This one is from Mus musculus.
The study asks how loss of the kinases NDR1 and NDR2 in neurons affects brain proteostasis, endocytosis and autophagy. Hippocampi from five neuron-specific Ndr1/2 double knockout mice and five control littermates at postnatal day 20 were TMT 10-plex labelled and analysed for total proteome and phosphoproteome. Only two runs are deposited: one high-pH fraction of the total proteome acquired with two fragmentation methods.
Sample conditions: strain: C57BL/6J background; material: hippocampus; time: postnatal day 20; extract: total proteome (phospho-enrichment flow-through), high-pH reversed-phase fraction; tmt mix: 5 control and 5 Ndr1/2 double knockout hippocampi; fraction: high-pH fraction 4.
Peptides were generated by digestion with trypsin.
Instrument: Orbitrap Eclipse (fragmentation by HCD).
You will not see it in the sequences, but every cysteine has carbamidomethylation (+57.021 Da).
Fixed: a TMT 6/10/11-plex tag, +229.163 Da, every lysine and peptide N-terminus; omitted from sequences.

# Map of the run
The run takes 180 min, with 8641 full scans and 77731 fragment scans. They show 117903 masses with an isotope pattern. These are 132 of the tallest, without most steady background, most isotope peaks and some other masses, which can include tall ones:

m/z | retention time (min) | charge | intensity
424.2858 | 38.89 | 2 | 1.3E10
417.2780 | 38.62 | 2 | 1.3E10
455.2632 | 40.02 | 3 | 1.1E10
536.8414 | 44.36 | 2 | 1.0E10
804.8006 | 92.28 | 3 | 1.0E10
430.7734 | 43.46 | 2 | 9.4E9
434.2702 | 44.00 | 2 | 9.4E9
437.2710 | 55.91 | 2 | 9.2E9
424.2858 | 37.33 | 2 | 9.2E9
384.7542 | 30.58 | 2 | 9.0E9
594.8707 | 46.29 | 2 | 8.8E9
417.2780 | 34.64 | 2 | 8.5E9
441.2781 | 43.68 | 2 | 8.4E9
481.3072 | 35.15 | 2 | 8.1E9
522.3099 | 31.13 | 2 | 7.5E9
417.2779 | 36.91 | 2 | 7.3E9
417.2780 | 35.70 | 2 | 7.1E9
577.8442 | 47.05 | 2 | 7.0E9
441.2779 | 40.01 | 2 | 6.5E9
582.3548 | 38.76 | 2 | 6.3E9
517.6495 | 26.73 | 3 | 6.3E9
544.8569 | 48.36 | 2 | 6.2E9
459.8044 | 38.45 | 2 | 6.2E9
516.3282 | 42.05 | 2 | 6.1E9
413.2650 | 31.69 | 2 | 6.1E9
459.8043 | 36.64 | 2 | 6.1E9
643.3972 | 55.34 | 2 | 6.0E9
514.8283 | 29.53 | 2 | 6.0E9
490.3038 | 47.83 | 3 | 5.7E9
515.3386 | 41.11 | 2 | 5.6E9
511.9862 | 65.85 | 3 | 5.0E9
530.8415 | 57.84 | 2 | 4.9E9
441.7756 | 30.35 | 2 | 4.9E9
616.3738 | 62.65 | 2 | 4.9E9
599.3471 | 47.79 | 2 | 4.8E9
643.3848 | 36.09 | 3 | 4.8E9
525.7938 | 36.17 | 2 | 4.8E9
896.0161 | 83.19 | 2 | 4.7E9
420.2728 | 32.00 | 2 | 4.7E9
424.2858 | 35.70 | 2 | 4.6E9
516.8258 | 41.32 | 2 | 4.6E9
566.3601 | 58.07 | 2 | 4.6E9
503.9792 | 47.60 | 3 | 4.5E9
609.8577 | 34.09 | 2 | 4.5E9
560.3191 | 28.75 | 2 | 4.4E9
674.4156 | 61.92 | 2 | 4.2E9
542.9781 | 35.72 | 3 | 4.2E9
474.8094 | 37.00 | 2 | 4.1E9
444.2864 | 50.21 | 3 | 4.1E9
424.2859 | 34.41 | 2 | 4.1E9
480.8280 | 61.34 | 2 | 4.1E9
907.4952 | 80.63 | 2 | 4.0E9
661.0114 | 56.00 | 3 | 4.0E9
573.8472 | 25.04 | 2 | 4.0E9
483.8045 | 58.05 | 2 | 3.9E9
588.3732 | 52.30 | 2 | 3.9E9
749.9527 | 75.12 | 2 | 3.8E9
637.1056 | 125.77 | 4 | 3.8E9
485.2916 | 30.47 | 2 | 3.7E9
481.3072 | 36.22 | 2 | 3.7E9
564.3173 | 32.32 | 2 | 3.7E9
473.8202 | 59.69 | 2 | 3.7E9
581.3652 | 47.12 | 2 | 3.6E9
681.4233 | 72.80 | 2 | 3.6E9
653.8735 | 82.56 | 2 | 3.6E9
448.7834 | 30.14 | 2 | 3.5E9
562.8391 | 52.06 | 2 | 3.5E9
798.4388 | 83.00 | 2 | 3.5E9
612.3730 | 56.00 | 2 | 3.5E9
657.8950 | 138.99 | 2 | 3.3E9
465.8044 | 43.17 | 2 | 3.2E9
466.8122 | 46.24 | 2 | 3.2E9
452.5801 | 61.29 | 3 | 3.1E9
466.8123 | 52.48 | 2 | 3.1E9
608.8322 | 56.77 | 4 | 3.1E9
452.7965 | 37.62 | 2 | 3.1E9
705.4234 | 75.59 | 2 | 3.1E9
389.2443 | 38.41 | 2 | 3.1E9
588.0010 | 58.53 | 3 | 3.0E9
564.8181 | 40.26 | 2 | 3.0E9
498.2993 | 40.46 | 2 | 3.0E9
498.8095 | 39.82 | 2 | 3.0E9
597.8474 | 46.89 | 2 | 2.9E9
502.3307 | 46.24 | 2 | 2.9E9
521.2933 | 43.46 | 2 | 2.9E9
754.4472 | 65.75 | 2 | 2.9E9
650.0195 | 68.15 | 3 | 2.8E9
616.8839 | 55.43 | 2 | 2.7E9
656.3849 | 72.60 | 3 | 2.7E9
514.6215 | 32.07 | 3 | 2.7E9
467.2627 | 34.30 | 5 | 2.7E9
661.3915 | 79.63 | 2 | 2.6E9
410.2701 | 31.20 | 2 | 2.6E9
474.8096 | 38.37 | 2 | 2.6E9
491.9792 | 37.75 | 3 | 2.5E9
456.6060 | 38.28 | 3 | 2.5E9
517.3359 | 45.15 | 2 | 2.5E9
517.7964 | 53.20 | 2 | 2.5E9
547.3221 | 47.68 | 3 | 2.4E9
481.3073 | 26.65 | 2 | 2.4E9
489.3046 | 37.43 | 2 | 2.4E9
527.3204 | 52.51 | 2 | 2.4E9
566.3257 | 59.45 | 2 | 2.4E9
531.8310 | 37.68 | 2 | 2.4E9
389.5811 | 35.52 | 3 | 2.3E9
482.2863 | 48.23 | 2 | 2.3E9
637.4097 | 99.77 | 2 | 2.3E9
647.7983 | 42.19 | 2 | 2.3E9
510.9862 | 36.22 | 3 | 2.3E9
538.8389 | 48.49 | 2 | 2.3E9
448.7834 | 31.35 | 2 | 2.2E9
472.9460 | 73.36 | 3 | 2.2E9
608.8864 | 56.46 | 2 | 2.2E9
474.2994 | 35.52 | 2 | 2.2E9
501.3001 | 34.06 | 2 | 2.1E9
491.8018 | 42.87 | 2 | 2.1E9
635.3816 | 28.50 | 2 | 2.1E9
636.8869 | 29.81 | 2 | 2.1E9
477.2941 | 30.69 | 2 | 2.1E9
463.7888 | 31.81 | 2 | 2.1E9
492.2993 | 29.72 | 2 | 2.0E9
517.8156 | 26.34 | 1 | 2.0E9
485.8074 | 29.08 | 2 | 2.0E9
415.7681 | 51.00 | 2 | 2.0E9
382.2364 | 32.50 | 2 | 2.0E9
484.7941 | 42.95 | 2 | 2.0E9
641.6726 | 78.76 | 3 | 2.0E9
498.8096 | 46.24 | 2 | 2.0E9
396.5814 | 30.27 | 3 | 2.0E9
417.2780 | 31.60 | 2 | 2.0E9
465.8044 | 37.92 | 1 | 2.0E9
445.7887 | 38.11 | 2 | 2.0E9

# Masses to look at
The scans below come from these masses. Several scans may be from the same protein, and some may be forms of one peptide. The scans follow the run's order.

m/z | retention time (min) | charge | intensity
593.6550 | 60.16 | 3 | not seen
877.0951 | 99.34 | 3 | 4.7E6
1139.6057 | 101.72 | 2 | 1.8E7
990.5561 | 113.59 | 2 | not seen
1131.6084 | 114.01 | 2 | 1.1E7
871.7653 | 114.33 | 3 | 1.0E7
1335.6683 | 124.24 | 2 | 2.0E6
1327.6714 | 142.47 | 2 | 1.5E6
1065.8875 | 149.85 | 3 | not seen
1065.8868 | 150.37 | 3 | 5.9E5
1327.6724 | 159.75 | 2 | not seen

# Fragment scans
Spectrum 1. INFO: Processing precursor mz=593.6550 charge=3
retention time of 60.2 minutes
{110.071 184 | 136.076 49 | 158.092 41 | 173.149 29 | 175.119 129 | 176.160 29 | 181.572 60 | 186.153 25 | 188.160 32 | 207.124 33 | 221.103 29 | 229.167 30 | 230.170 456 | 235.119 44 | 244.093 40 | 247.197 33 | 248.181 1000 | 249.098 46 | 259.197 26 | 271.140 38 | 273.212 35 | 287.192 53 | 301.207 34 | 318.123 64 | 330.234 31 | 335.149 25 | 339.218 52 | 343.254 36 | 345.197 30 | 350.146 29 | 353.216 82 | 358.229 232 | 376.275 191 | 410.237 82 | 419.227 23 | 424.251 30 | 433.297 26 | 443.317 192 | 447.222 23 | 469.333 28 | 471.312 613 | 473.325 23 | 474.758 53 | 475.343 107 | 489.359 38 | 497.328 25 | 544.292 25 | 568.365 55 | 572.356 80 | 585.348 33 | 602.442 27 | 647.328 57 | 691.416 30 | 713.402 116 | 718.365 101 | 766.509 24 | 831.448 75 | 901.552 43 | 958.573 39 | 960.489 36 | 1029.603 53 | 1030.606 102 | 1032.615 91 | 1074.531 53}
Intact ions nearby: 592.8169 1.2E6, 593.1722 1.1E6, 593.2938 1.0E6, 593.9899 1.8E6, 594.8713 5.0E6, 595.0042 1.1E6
Assignment: AGLPHNEIAAQICR
Probability correct: 0.99
From: V-type proton ATPase subunit B, brain isoform (Atp6v1b2, P62814) (or a close relative)
What each peak is:
{110.071 184 (Imm-H) | 136.076 49 (?) | 158.092 41 (y1-NH3) | 173.149 29 (?) | 175.119 129 (y1) | 176.160 29 (?) | 181.572 60 (?) | 186.153 25 (?) | 188.160 32 (?) | 207.124 33 (?) | 221.103 29 (?) | 229.167 30 (?) | 230.170 456 (cleaved tag) | 235.119 44 (?) | 244.093 40 (?) | 247.197 33 (?) | 248.181 1000 (?) | 249.098 46 (?) | 259.197 26 (?) | 271.140 38 (internal AAQ) | 273.212 35 (a1) | 287.192 53 (?) | 301.207 34 (b1) | 318.123 64 (y2-NH3) | 330.234 31 (a2) | 335.149 25 (y2) | 339.218 52 (?) | 343.254 36 (?) | 345.197 30 (?) | 350.146 29 (?) | 353.216 82 (b5^2+) | 358.229 232 (b2) | 376.275 191 (?) | 410.237 82 (b6^2+) | 419.227 23 (?) | 424.251 30 (?) | 433.297 26 (?) | 443.317 192 (a3) | 447.222 23 (?) | 469.333 28 (?) | 471.312 613 (b3) | 473.325 23 (?) | 474.758 53 (b7^2+) | 475.343 107 (?) | 489.359 38 (?) | 497.328 25 (?) | 544.292 25 (?) | 568.365 55 (b4) | 572.356 80 (?) | 585.348 33 (?) | 602.442 27 (?) | 647.328 57 (y5) | 691.416 30 (?) | 713.402 116 (?) | 718.365 101 (y6) | 766.509 24 (?) | 831.448 75 (y7) | 901.552 43 (?) | 958.573 39 (?) | 960.489 36 (y8) | 1029.603 53 (?) | 1030.606 102 (?) | 1032.615 91 (?) | 1074.531 53 (y9)}

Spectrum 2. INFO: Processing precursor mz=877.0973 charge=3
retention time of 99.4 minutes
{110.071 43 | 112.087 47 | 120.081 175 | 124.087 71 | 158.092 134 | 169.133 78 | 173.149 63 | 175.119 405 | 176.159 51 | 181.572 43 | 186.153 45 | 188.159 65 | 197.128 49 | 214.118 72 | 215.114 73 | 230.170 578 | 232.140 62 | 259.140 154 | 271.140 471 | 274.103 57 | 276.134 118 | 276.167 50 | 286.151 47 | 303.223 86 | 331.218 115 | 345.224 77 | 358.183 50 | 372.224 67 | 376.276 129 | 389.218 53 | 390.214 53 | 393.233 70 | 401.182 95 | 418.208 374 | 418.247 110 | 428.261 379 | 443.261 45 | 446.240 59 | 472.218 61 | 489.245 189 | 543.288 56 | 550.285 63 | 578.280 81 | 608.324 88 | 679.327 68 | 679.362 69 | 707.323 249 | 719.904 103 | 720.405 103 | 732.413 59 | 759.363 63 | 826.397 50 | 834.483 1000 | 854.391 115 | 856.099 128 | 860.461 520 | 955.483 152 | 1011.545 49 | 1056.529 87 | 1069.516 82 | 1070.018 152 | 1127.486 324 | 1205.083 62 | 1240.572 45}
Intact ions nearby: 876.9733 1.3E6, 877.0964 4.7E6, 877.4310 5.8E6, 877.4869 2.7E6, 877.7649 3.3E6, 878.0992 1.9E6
Assignment: TSCEFTGDILRTPVSEDM(ox)LGR
Probability correct: 0.99
From: V-type proton ATPase subunit B, brain isoform (Atp6v1b2, P62814)
What each peak is:
{110.071 43 (?) | 112.087 47 (Imm-R-NH3) | 120.081 175 (Imm-F) | 124.087 71 (?) | 158.092 134 (y1-NH3) | 169.133 78 (?) | 173.149 63 (?) | 175.119 405 (y1) | 176.159 51 (?) | 181.572 43 (?) | 186.153 45 (?) | 188.159 65 (?) | 197.128 49 (?) | 214.118 72 (?) | 215.114 73 (y2-NH3) | 230.170 578 (cleaved tag) | 232.140 62 (y2) | 259.140 154 (?) | 271.140 471 (?) | 274.103 57 (internal TGD) | 276.134 118 (?) | 276.167 50 (?) | 286.151 47 (?) | 303.223 86 (a1) | 331.218 115 (b1) | 345.224 77 (y3) | 358.183 50 (?) | 372.224 67 (?) | 376.276 129 (?) | 389.218 53 (?) | 390.214 53 (?) | 393.233 70 (?) | 401.182 95 (?) | 418.208 374 (?) | 418.247 110 (b2) | 428.261 379 (y4-CH4SO) | 443.261 45 (?) | 446.240 59 (?) | 472.218 61 (?) | 489.245 189 (?) | 543.288 56 (y5-CH4SO) | 550.285 63 (a3) | 578.280 81 (b3) | 608.324 88 (?) | 679.327 68 (a4) | 679.362 69 (?) | 707.323 249 (b4) | 719.904 103 (?) | 720.405 103 (?) | 732.413 59 (?) | 759.363 63 (y7-CH4SO) | 826.397 50 (a5) | 834.483 1000 (?) | 854.391 115 (b5) | 856.099 128 (?) | 860.461 520 (?) | 955.483 152 (y9-CH4SO) | 1011.545 49 (?) | 1056.529 87 (y10-CH4SO) | 1069.516 82 (b17^2+) | 1070.018 152 (b17^2+ 13C) | 1127.486 324 (b8) | 1205.083 62 (?) | 1240.572 45 (b9)}

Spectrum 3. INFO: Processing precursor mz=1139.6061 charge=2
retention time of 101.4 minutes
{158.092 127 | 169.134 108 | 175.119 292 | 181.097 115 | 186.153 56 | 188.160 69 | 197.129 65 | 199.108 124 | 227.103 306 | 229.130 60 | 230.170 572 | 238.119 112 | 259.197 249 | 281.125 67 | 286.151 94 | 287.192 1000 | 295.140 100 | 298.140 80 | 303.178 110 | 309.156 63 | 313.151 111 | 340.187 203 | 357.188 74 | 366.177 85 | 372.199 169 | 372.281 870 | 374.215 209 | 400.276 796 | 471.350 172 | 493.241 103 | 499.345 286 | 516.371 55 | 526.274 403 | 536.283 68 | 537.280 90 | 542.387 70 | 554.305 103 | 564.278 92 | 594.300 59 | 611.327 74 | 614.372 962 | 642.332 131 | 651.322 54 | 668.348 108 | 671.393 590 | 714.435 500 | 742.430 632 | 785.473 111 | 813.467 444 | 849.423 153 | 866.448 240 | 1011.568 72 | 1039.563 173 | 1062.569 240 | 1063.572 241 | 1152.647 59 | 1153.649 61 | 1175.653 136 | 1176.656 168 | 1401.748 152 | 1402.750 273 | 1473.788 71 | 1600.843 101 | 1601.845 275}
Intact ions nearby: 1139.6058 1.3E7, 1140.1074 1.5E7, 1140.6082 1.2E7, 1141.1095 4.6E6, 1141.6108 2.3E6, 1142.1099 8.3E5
Assignment: GIVN(deam)GAAPELPVPTGGPM(ox)AGAR
Probability correct: 0.70
Lower-ranked matches: GIVN(deam)GAAPELP(ox)VPTGGPMAGAR 0.10; GIVN(deam)GAAPELPVP(ox)TGGPMAGAR 0.10; GIVN(deam)GAAPELPVPTGGP(ox)MAGAR 0.10
The fragments leave the site open.
From: V-type proton ATPase subunit B, brain isoform (Atp6v1b2, P62814)
What each peak is, assuming the first:
{158.092 127 (y1-NH3) | 169.134 108 (internal PV-CO) | 175.119 292 (y1) | 181.097 115 (internal PT-H2O) | 186.153 56 (?) | 188.160 69 (?) | 197.129 65 (internal PV) | 199.108 124 (internal PT) | 227.103 306 (internal PE) | 229.130 60 (y2-NH3) | 230.170 572 (cleaved tag) | 238.119 112 (?) | 259.197 249 (a1) | 281.125 67 (?) | 286.151 94 (y3-NH3) | 287.192 1000 (b1) | 295.140 100 (?) | 298.140 80 (internal APE) | 303.178 110 (y3) | 309.156 63 (?) | 313.151 111 (internal PTGG) | 340.187 203 (internal PEL) | 357.188 74 (y4-NH3) | 366.177 85 (?) | 372.199 169 (?) | 372.281 870 (a2) | 374.215 209 (y4) | 400.276 796 (b2) | 471.350 172 (a3) | 493.241 103 (?) | 499.345 286 (b3) | 516.371 55 (?) | 526.274 403 (?) | 536.283 68 (?) | 537.280 90 (?) | 542.387 70 (?) | 554.305 103 (y6-CH4SO) | 564.278 92 (?) | 594.300 59 (?) | 611.327 74 (y13-H2O^2+) | 614.372 962 (b4) | 642.332 131 (?) | 651.322 54 (?) | 668.348 108 (y8-CH4SO) | 671.393 590 (b5) | 714.435 500 (a6) | 742.430 632 (b6) | 785.473 111 (a7) | 813.467 444 (b7) | 849.423 153 (?) | 866.448 240 (y10-CH4SO) | 1011.568 72 (a9) | 1039.563 173 (b9) | 1062.569 240 (y12-CH4SO) | 1063.572 241 (y12-CH4SO 13C) | 1152.647 59 (b10) | 1153.649 61 (b10 13C) | 1175.653 136 (y13-CH4SO) | 1176.656 168 (y13-CH4SO 13C) | 1401.748 152 (y15-CH4SO) | 1402.750 273 (?) | 1473.788 71 (?) | 1600.843 101 (y18-CH4SO) | 1601.845 275 (?)}

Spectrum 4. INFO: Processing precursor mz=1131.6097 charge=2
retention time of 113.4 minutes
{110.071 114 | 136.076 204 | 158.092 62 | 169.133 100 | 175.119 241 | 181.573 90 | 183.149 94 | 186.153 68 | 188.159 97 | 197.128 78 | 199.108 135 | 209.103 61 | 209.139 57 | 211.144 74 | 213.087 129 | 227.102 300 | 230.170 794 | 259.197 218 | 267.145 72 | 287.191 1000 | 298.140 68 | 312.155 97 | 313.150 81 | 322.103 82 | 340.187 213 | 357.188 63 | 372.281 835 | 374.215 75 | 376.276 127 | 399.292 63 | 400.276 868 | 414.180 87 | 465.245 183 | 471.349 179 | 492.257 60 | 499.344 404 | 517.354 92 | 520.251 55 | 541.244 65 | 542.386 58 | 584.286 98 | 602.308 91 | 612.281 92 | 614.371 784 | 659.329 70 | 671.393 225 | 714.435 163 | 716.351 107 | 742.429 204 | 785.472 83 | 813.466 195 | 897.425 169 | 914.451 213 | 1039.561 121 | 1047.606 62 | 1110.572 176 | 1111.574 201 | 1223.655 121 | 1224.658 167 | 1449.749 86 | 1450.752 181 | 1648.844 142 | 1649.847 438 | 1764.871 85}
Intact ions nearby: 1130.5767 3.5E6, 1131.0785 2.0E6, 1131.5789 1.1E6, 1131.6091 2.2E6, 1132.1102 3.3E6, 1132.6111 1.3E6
Assignment: GIVN(deam)GAAPELPVPTGGPMAGAR
Probability correct: 0.99
From: V-type proton ATPase subunit B, brain isoform (Atp6v1b2, P62814)
What each peak is:
{110.071 114 (?) | 136.076 204 (?) | 158.092 62 (y1-NH3) | 169.133 100 (internal PV-CO) | 175.119 241 (y1) | 181.573 90 (?) | 183.149 94 (internal LP-CO) | 186.153 68 (?) | 188.159 97 (?) | 197.128 78 (internal PV) | 199.108 135 (internal PT) | 209.103 61 (?) | 209.139 57 (?) | 211.144 74 (internal LP) | 213.087 129 (?) | 227.102 300 (internal PE) | 230.170 794 (cleaved tag) | 259.197 218 (a1) | 267.145 72 (?) | 287.191 1000 (b1) | 298.140 68 (internal APE) | 312.155 97 (?) | 313.150 81 (internal PTGG) | 322.103 82 (?) | 340.187 213 (internal PEL) | 357.188 63 (y4-NH3) | 372.281 835 (a2) | 374.215 75 (y4) | 376.276 127 (?) | 399.292 63 (?) | 400.276 868 (b2) | 414.180 87 (?) | 465.245 183 (?) | 471.349 179 (a3) | 492.257 60 (?) | 499.344 404 (b3) | 517.354 92 (?) | 520.251 55 (?) | 541.244 65 (internal PTGGPM) | 542.386 58 (?) | 584.286 98 (?) | 602.308 91 (y6) | 612.281 92 (?) | 614.371 784 (b4) | 659.329 70 (y7) | 671.393 225 (b5) | 714.435 163 (a6) | 716.351 107 (y8) | 742.429 204 (b6) | 785.472 83 (a7) | 813.466 195 (b7) | 897.425 169 (y10-NH3) | 914.451 213 (y10) | 1039.561 121 (b9) | 1047.606 62 (?) | 1110.572 176 (y12) | 1111.574 201 (y12 13C) | 1223.655 121 (y13) | 1224.658 167 (y13 13C) | 1449.749 86 (y15) | 1450.752 181 (?) | 1648.844 142 (y18) | 1649.847 438 (?) | 1764.871 85 (?)}

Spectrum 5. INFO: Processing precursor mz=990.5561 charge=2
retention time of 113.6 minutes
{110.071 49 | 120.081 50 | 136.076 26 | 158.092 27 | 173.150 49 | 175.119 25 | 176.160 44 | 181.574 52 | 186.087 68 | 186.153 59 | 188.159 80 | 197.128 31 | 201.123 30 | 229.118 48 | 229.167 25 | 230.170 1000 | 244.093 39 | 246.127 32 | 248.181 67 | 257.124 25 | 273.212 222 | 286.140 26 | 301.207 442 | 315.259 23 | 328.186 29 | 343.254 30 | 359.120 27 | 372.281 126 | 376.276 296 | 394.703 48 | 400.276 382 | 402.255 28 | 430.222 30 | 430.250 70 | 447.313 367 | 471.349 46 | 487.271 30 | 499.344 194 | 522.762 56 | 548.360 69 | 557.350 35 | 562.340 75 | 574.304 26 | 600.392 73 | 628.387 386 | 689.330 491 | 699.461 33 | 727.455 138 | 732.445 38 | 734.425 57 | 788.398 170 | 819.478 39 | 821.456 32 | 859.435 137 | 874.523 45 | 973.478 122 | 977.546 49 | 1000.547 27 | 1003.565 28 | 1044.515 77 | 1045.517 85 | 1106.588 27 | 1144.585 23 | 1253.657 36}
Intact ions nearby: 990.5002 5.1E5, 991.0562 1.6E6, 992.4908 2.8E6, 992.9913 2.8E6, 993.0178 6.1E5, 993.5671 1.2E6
Assignment: AVVQ(deam)VFEGTSGIDAK
Probability correct: 0.99
From: V-type proton ATPase subunit B, brain isoform (Atp6v1b2, P62814)
What each peak is:
{110.071 49 (?) | 120.081 50 (Imm-F) | 136.076 26 (?) | 158.092 27 (?) | 173.150 49 (?) | 175.119 25 (?) | 176.160 44 (?) | 181.574 52 (?) | 186.087 68 (?) | 186.153 59 (?) | 188.159 80 (?) | 197.128 31 (?) | 201.123 30 (internal VQ(deam)-CO) | 229.118 48 (internal VQ(deam)) | 229.167 25 (?) | 230.170 1000 (cleaved tag) | 244.093 39 (?) | 246.127 32 (?) | 248.181 67 (?) | 257.124 25 (?) | 273.212 222 (a1) | 286.140 26 (internal GID) | 301.207 442 (b1) | 315.259 23 (?) | 328.186 29 (internal VVQ(deam)) | 343.254 30 (?) | 359.120 27 (?) | 372.281 126 (a2) | 376.276 296 (y1) | 394.703 48 (?) | 400.276 382 (b2) | 402.255 28 (?) | 430.222 30 (?) | 430.250 70 (?) | 447.313 367 (y2) | 471.349 46 (a3) | 487.271 30 (?) | 499.344 194 (b3) | 522.762 56 (?) | 548.360 69 (?) | 557.350 35 (?) | 562.340 75 (y3) | 574.304 26 (?) | 600.392 73 (a4) | 628.387 386 (b4) | 689.330 491 (?) | 699.461 33 (a5) | 727.455 138 (b5) | 732.445 38 (y5) | 734.425 57 (?) | 788.398 170 (?) | 819.478 39 (y6) | 821.456 32 (?) | 859.435 137 (?) | 874.523 45 (b6) | 973.478 122 (?) | 977.546 49 (y8) | 1000.547 27 (?) | 1003.565 28 (b7) | 1044.515 77 (?) | 1045.517 85 (?) | 1106.588 27 (y9) | 1144.585 23 (?) | 1253.657 36 (y10)}

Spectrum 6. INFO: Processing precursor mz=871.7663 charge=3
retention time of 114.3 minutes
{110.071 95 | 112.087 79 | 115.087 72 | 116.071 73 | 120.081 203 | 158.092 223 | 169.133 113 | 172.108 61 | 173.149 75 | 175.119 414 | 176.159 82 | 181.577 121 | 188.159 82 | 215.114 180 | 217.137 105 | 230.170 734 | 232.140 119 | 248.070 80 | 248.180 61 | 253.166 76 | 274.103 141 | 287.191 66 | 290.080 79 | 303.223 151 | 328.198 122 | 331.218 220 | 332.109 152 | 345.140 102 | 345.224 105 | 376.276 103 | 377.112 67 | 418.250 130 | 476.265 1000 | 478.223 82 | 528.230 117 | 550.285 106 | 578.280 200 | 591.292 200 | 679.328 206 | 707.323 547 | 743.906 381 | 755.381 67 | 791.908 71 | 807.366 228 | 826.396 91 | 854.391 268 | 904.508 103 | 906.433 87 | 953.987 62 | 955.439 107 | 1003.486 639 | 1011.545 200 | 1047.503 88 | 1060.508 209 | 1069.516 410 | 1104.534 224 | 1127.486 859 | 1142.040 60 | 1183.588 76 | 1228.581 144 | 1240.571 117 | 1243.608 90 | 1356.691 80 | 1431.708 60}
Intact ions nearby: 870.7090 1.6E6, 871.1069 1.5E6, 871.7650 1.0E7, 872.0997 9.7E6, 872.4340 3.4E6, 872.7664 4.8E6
Relative to scan 2, this peptide measures about 15.99 Da lighter. Shared peaks include that scan's b4, b5, b8, b9, b17^2+, y1, y2 and y3.
Assignment: TSCEFTGDILRTPVSEDMLGR
Probability correct: 0.99
From: V-type proton ATPase subunit B, brain isoform (Atp6v1b2, P62814)
What each peak is:
{110.071 95 (?) | 112.087 79 (Imm-R-NH3) | 115.087 72 (?) | 116.071 73 (?) | 120.081 203 (Imm-F) | 158.092 223 (y1-NH3) | 169.133 113 (?) | 172.108 61 (?) | 173.149 75 (?) | 175.119 414 (y1) | 176.159 82 (?) | 181.577 121 (?) | 188.159 82 (?) | 215.114 180 (y2-NH3) | 217.137 105 (?) | 230.170 734 (cleaved tag) | 232.140 119 (y2) | 248.070 80 (internal SC) | 248.180 61 (?) | 253.166 76 (?) | 274.103 141 (internal TGD) | 287.191 66 (?) | 290.080 79 (internal CE) | 303.223 151 (a1) | 328.198 122 (y3-NH3) | 331.218 220 (b1) | 332.109 152 (internal SED) | 345.140 102 (?) | 345.224 105 (y3) | 376.276 103 (?) | 377.112 67 (internal SCE) | 418.250 130 (b2) | 476.265 1000 (y4) | 478.223 82 (?) | 528.230 117 (internal PVSED) | 550.285 106 (a3) | 578.280 200 (b3) | 591.292 200 (y5) | 679.328 206 (a4) | 707.323 547 (b4) | 743.906 381 (y13^2+) | 755.381 67 (b11^2+) | 791.908 71 (?) | 807.366 228 (y7) | 826.396 91 (a5) | 854.391 268 (b5) | 904.508 103 (?) | 906.433 87 (y8) | 953.987 62 (y17^2+) | 955.439 107 (b6) | 1003.486 639 (y9) | 1011.545 200 (?) | 1047.503 88 (?) | 1060.508 209 (b17-H2O^2+) | 1069.516 410 (b17^2+) | 1104.534 224 (y10) | 1127.486 859 (b8) | 1142.040 60 (y20^2+) | 1183.588 76 (?) | 1228.581 144 (?) | 1240.571 117 (b9) | 1243.608 90 (y11-NH3) | 1356.691 80 (y12-NH3) | 1431.708 60 (?)}

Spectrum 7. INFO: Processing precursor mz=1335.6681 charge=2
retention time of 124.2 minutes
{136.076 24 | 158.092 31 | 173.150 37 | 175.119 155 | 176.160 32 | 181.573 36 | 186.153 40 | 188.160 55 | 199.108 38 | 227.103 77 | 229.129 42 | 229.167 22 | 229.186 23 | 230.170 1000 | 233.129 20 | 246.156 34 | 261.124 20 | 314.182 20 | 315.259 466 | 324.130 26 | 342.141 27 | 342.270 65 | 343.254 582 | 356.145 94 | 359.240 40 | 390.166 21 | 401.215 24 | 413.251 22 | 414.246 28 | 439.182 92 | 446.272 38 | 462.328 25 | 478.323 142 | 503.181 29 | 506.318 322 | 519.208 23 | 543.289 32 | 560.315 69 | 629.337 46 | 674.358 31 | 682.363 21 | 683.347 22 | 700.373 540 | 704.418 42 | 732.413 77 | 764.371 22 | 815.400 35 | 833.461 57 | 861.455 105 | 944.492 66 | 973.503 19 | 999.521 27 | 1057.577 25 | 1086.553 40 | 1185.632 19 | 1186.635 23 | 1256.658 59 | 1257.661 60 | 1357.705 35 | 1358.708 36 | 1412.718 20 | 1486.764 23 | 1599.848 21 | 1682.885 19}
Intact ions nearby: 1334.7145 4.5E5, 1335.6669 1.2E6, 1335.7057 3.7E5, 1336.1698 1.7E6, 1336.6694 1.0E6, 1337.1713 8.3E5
Assignment: IYPEEM(ox)IQTGISAIDGM(ox)NSIAR
Probability correct: 0.90
From: V-type proton ATPase subunit B, brain isoform (Atp6v1b2, P62814)
What each peak is:
{136.076 24 (Imm-Y) | 158.092 31 (y1-NH3) | 173.150 37 (?) | 175.119 155 (y1) | 176.160 32 (?) | 181.573 36 (?) | 186.153 40 (?) | 188.160 55 (?) | 199.108 38 (internal PE-CO) | 227.103 77 (internal PE) | 229.129 42 (y2-NH3) | 229.167 22 (?) | 229.186 23 (?) | 230.170 1000 (cleaved tag) | 233.129 20 (internal YP-CO) | 246.156 34 (y2) | 261.124 20 (internal YP) | 314.182 20 (?) | 315.259 466 (a1) | 324.130 26 (?) | 342.141 27 (?) | 342.270 65 (?) | 343.254 582 (b1) | 356.145 94 (internal PEE) | 359.240 40 (y3) | 390.166 21 (internal YPE) | 401.215 24 (?) | 413.251 22 (?) | 414.246 28 (?) | 439.182 92 (?) | 446.272 38 (y4) | 462.328 25 (?) | 478.323 142 (a2) | 503.181 29 (internal PEEM(ox)) | 506.318 322 (b2) | 519.208 23 (internal YPEE) | 543.289 32 (y5-NH3) | 560.315 69 (y5) | 629.337 46 (?) | 674.358 31 (?) | 682.363 21 (?) | 683.347 22 (?) | 700.373 540 (y7-CH4SO) | 704.418 42 (a4) | 732.413 77 (b4) | 764.371 22 (y7) | 815.400 35 (y8-CH4SO) | 833.461 57 (a5) | 861.455 105 (b5) | 944.492 66 (b6-CH4SO) | 973.503 19 (?) | 999.521 27 (y10-CH4SO) | 1057.577 25 (b7-CH4SO) | 1086.553 40 (y11-CH4SO) | 1185.632 19 (b8-CH4SO) | 1186.635 23 (b8-CH4SO 13C) | 1256.658 59 (y13-CH4SO) | 1257.661 60 (y13-CH4SO 13C) | 1357.705 35 (y14-CH4SO) | 1358.708 36 (y14-CH4SO 13C) | 1412.718 20 (?) | 1486.764 23 (?) | 1599.848 21 (?) | 1682.885 19 (?)}

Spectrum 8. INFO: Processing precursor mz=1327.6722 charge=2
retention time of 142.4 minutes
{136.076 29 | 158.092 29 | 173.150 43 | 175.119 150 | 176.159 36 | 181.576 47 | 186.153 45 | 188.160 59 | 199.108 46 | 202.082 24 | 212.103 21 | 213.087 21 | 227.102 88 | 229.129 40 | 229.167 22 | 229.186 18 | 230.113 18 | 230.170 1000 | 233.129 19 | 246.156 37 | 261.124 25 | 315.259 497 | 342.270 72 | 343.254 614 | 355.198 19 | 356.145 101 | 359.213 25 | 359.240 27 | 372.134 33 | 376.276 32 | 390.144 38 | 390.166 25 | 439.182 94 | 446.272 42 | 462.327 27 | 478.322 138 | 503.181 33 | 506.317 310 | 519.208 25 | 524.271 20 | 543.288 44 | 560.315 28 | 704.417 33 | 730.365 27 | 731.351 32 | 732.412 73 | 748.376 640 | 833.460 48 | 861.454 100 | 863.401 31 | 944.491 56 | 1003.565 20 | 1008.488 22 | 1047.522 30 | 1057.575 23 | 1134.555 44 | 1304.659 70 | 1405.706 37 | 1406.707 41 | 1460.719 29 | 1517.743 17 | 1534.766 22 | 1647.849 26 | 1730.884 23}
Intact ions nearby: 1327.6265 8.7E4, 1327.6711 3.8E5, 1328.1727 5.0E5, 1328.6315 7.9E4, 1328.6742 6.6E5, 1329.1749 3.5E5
Against scan 7, this peptide measures about 15.99 Da lighter. The peaks in common include that scan's b2, b4, b5, y1, y2, y3, y4 and y5. Moved by the same mass: scan 7's y7 to 748.376.
Assignment: IYPEEM(ox)IQTGISAIDGMNSIAR
Probability correct: 0.99
From: V-type proton ATPase subunit B, brain isoform (Atp6v1b2, P62814)
What each peak is:
{136.076 29 (Imm-Y) | 158.092 29 (y1-NH3) | 173.150 43 (?) | 175.119 150 (y1) | 176.159 36 (?) | 181.576 47 (?) | 186.153 45 (?) | 188.160 59 (?) | 199.108 46 (internal PE-CO) | 202.082 24 (internal NS) | 212.103 21 (internal QT-H2O) | 213.087 21 (?) | 227.102 88 (internal PE) | 229.129 40 (y2-NH3) | 229.167 22 (?) | 229.186 18 (?) | 230.113 18 (internal QT) | 230.170 1000 (cleaved tag) | 233.129 19 (internal YP-CO) | 246.156 37 (y2) | 261.124 25 (internal YP) | 315.259 497 (a1) | 342.270 72 (?) | 343.254 614 (b1) | 355.198 19 (?) | 356.145 101 (internal PEE) | 359.213 25 (?) | 359.240 27 (y3) | 372.134 33 (?) | 376.276 32 (?) | 390.144 38 (internal GMNS) | 390.166 25 (internal YPE) | 439.182 94 (?) | 446.272 42 (y4) | 462.327 27 (?) | 478.322 138 (a2) | 503.181 33 (internal PEEM(ox)) | 506.317 310 (b2) | 519.208 25 (internal YPEE) | 524.271 20 (?) | 543.288 44 (y5-NH3) | 560.315 28 (y5) | 704.417 33 (a4) | 730.365 27 (y7-H2O) | 731.351 32 (y7-NH3) | 732.412 73 (b4) | 748.376 640 (y7) | 833.460 48 (a5) | 861.454 100 (b5) | 863.401 31 (y8) | 944.491 56 (b6-CH4SO) | 1003.565 20 (?) | 1008.488 22 (b6) | 1047.522 30 (y10) | 1057.575 23 (b7-CH4SO) | 1134.555 44 (y11) | 1304.659 70 (y13) | 1405.706 37 (y14) | 1406.707 41 (y14 13C) | 1460.719 29 (?) | 1517.743 17 (?) | 1534.766 22 (?) | 1647.849 26 (?) | 1730.884 23 (?)}

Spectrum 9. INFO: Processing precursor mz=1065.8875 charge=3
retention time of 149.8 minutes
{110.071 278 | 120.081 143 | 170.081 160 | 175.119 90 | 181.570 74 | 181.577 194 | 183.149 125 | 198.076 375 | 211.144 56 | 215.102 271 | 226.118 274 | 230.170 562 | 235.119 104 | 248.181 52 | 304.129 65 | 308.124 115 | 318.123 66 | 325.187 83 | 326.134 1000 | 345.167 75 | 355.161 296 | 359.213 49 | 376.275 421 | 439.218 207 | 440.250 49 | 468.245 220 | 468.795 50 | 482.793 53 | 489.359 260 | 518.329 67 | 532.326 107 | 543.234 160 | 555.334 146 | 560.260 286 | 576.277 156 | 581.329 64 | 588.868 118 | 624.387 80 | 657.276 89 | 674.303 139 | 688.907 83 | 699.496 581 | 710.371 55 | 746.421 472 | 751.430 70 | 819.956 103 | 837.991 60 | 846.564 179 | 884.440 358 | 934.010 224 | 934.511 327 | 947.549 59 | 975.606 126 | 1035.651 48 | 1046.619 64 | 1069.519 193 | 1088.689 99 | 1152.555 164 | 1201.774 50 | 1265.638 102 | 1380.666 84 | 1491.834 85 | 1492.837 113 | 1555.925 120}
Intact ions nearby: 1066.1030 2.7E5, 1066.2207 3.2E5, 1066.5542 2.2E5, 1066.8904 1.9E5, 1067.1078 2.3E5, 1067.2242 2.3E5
Assignment: PIDRGPVVLAEDFLDIM(ox)GQPINPQCR
Probability correct: 0.99
From: V-type proton ATPase subunit B, brain isoform (Atp6v1b2, P62814)
What each peak is:
{110.071 278 (?) | 120.081 143 (Imm-F) | 170.081 160 (?) | 175.119 90 (y1) | 181.570 74 (?) | 181.577 194 (?) | 183.149 125 (?) | 198.076 375 (?) | 211.144 56 (?) | 215.102 271 (?) | 226.118 274 (?) | 230.170 562 (cleaved tag) | 235.119 104 (?) | 248.181 52 (?) | 304.129 65 (?) | 308.124 115 (?) | 318.123 66 (y2-NH3) | 325.187 83 (internal PIN) | 326.134 1000 (?) | 345.167 75 (?) | 355.161 296 (?) | 359.213 49 (?) | 376.275 421 (?) | 439.218 207 (?) | 440.250 49 (?) | 468.245 220 (?) | 468.795 50 (?) | 482.793 53 (b7^2+) | 489.359 260 (?) | 518.329 67 (?) | 532.326 107 (b8^2+) | 543.234 160 (y4-NH3) | 555.334 146 (b3) | 560.260 286 (y4) | 576.277 156 (?) | 581.329 64 (?) | 588.868 118 (b9^2+) | 624.387 80 (b10^2+) | 657.276 89 (y5-NH3) | 674.303 139 (y5) | 688.907 83 (b11^2+) | 699.496 581 (?) | 710.371 55 (?) | 746.421 472 (b12^2+) | 751.430 70 (b5-NH3) | 819.956 103 (b13^2+) | 837.991 60 (?) | 846.564 179 (?) | 884.440 358 (y7) | 934.010 224 (b15^2+) | 934.511 327 (b15^2+ 13C) | 947.549 59 (b7-NH3) | 975.606 126 (?) | 1035.651 48 (?) | 1046.619 64 (b8-NH3) | 1069.519 193 (y9) | 1088.689 99 (?) | 1152.555 164 (y10-CH4SO) | 1201.774 50 (?) | 1265.638 102 (y11-CH4SO) | 1380.666 84 (y12-CH4SO) | 1491.834 85 (b12) | 1492.837 113 (b12 13C) | 1555.925 120 (?)}

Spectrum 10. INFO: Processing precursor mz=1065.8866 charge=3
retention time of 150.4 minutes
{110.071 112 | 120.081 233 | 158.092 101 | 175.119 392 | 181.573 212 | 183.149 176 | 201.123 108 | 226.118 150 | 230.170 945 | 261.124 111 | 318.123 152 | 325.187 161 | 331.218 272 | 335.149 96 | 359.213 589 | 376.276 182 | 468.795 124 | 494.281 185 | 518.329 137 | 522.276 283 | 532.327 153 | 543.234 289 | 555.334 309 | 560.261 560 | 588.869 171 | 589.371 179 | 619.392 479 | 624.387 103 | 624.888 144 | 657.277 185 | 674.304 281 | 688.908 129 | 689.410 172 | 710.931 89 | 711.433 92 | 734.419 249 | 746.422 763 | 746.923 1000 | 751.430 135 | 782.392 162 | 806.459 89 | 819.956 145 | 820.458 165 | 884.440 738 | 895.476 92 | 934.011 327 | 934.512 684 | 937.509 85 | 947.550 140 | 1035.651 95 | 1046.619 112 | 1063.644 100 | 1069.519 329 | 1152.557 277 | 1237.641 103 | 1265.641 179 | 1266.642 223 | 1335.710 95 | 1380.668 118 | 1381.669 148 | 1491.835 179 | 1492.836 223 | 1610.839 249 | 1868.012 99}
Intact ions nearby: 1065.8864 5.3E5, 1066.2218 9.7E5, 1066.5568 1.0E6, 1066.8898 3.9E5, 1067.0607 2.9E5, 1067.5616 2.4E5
Same precursor as scan 9. Recurring here: scan 9's b12^2+, b13^2+, b15^2+, y1, y4, y5, y7 and y9.
Assignment: PIDRGPVVLAEDFLDIM(ox)GQPINPQCR
Probability correct: 0.99
From: V-type proton ATPase subunit B, brain isoform (Atp6v1b2, P62814)
What each peak is:
{110.071 112 (?) | 120.081 233 (Imm-F) | 158.092 101 (y1-NH3) | 175.119 392 (y1) | 181.573 212 (?) | 183.149 176 (?) | 201.123 108 (?) | 226.118 150 (internal QP) | 230.170 945 (cleaved tag) | 261.124 111 (?) | 318.123 152 (y2-NH3) | 325.187 161 (internal PIN) | 331.218 272 (?) | 335.149 96 (y2) | 359.213 589 (?) | 376.276 182 (?) | 468.795 124 (?) | 494.281 185 (?) | 518.329 137 (?) | 522.276 283 (?) | 532.327 153 (b8^2+) | 543.234 289 (y4-NH3) | 555.334 309 (b3) | 560.261 560 (y4) | 588.869 171 (b9^2+) | 589.371 179 (b9^2+ 13C) | 619.392 479 (?) | 624.387 103 (b10^2+) | 624.888 144 (b10^2+ 13C) | 657.277 185 (y5-NH3) | 674.304 281 (y5) | 688.908 129 (b11^2+) | 689.410 172 (b11^2+ 13C) | 710.931 89 (?) | 711.433 92 (b4) | 734.419 249 (?) | 746.422 763 (b12^2+) | 746.923 1000 (b12^2+ 13C) | 751.430 135 (b5-NH3) | 782.392 162 (?) | 806.459 89 (?) | 819.956 145 (b13^2+) | 820.458 165 (b13^2+ 13C) | 884.440 738 (y7) | 895.476 92 (?) | 934.011 327 (b15^2+) | 934.512 684 (b15^2+ 13C) | 937.509 85 (?) | 947.550 140 (b7-NH3) | 1035.651 95 (a8) | 1046.619 112 (b8-NH3) | 1063.644 100 (b8) | 1069.519 329 (y9) | 1152.557 277 (y10-CH4SO) | 1237.641 103 (?) | 1265.641 179 (y11-CH4SO) | 1266.642 223 (y11-CH4SO 13C) | 1335.710 95 (?) | 1380.668 118 (y12-CH4SO) | 1381.669 148 (y12-CH4SO 13C) | 1491.835 179 (b12) | 1492.836 223 (b12 13C) | 1610.839 249 (?) | 1868.012 99 (?)}

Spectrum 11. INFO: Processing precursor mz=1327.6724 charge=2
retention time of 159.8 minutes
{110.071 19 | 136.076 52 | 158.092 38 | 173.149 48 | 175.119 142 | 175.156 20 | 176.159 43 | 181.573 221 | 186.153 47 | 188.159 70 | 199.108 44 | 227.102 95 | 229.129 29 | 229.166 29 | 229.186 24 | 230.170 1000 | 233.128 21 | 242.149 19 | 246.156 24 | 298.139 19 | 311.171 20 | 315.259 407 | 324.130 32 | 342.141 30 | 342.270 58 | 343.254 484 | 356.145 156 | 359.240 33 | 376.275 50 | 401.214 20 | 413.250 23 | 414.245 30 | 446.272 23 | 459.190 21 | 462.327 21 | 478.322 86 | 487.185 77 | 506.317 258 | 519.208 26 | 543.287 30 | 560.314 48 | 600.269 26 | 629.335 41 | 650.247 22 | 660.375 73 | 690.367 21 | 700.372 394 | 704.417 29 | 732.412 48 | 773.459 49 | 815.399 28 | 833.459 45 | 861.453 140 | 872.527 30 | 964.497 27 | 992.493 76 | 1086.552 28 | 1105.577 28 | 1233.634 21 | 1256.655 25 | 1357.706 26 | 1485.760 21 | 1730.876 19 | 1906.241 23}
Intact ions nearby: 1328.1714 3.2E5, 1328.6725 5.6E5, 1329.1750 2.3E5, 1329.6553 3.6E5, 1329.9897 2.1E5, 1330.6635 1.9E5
Same precursor as scan 8, but 17 min later. A modification may sit on another residue here, which would move the fragments between the two sites. The peaks in common include that scan's b2, b4, b5, y1, y2, y3, y4 and y5.
Assignment: IYPEEMIQTGISAIDGM(ox)NSIAR
Probability correct: 0.99
From: V-type proton ATPase subunit B, brain isoform (Atp6v1b2, P62814)
What each peak is:
{110.071 19 (?) | 136.076 52 (Imm-Y) | 158.092 38 (y1-NH3) | 173.149 48 (?) | 175.119 142 (y1) | 175.156 20 (?) | 176.159 43 (?) | 181.573 221 (?) | 186.153 47 (?) | 188.159 70 (?) | 199.108 44 (?) | 227.102 95 (?) | 229.129 29 (y2-NH3) | 229.166 29 (?) | 229.186 24 (?) | 230.170 1000 (cleaved tag) | 233.128 21 (?) | 242.149 19 (?) | 246.156 24 (y2) | 298.139 19 (?) | 311.171 20 (?) | 315.259 407 (a1) | 324.130 32 (?) | 342.141 30 (?) | 342.270 58 (?) | 343.254 484 (b1) | 356.145 156 (internal PEE) | 359.240 33 (y3) | 376.275 50 (?) | 401.214 20 (?) | 413.250 23 (?) | 414.245 30 (?) | 446.272 23 (y4) | 459.190 21 (?) | 462.327 21 (?) | 478.322 86 (a2) | 487.185 77 (internal PEEM) | 506.317 258 (b2) | 519.208 26 (internal YPEE) | 543.287 30 (y5-NH3) | 560.314 48 (y5) | 600.269 26 (internal PEEMI) | 629.335 41 (?) | 650.247 22 (?) | 660.375 73 (?) | 690.367 21 (?) | 700.372 394 (y7-CH4SO) | 704.417 29 (a4) | 732.412 48 (b4) | 773.459 49 (?) | 815.399 28 (y8-CH4SO) | 833.459 45 (a5) | 861.453 140 (b5) | 872.527 30 (?) | 964.497 27 (a6) | 992.493 76 (b6) | 1086.552 28 (y11-CH4SO) | 1105.577 28 (b7) | 1233.634 21 (b8) | 1256.655 25 (y13-CH4SO) | 1357.706 26 (y14-CH4SO) | 1485.760 21 (y15-CH4SO) | 1730.876 19 (?) | 1906.241 23 (?)}

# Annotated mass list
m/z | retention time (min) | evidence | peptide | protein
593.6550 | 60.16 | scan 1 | AGLPHNEIAAQICR | Atp6v1b2 (or a close relative)
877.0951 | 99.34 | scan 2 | TSCEFTGDILRTPVSEDM(ox)LGR | Atp6v1b2
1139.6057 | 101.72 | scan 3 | GIVN(deam)GAAPELPVPTGGPM(ox)AGAR (site uncertain) | Atp6v1b2
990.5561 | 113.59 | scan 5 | AVVQ(deam)VFEGTSGIDAK | Atp6v1b2
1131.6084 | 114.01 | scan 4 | GIVN(deam)GAAPELPVPTGGPMAGAR | Atp6v1b2
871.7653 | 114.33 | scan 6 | TSCEFTGDILRTPVSEDMLGR | Atp6v1b2
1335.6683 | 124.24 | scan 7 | IYPEEM(ox)IQTGISAIDGM(ox)NSIAR | Atp6v1b2
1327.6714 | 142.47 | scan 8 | IYPEEM(ox)IQTGISAIDGMNSIAR | Atp6v1b2
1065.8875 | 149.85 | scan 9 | PIDRGPVVLAEDFLDIM(ox)GQPINPQCR | Atp6v1b2
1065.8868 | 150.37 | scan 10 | PIDRGPVVLAEDFLDIM(ox)GQPINPQCR | Atp6v1b2
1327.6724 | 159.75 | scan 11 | IYPEEMIQTGISAIDGM(ox)NSIAR | Atp6v1b2

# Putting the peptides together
- Scans 1, 2, 3, 4, 5, 6, 7, 8, 9, 10 and 11: 6 peptides of V-type proton ATPase subunit B, brain isoform (Atp6v1b2, P62814). These scans cover residues 8-29, 94-108, 110-130, 138-185 and 195-208 of its 511 residues. 1 of the peptides could also come from a close relative.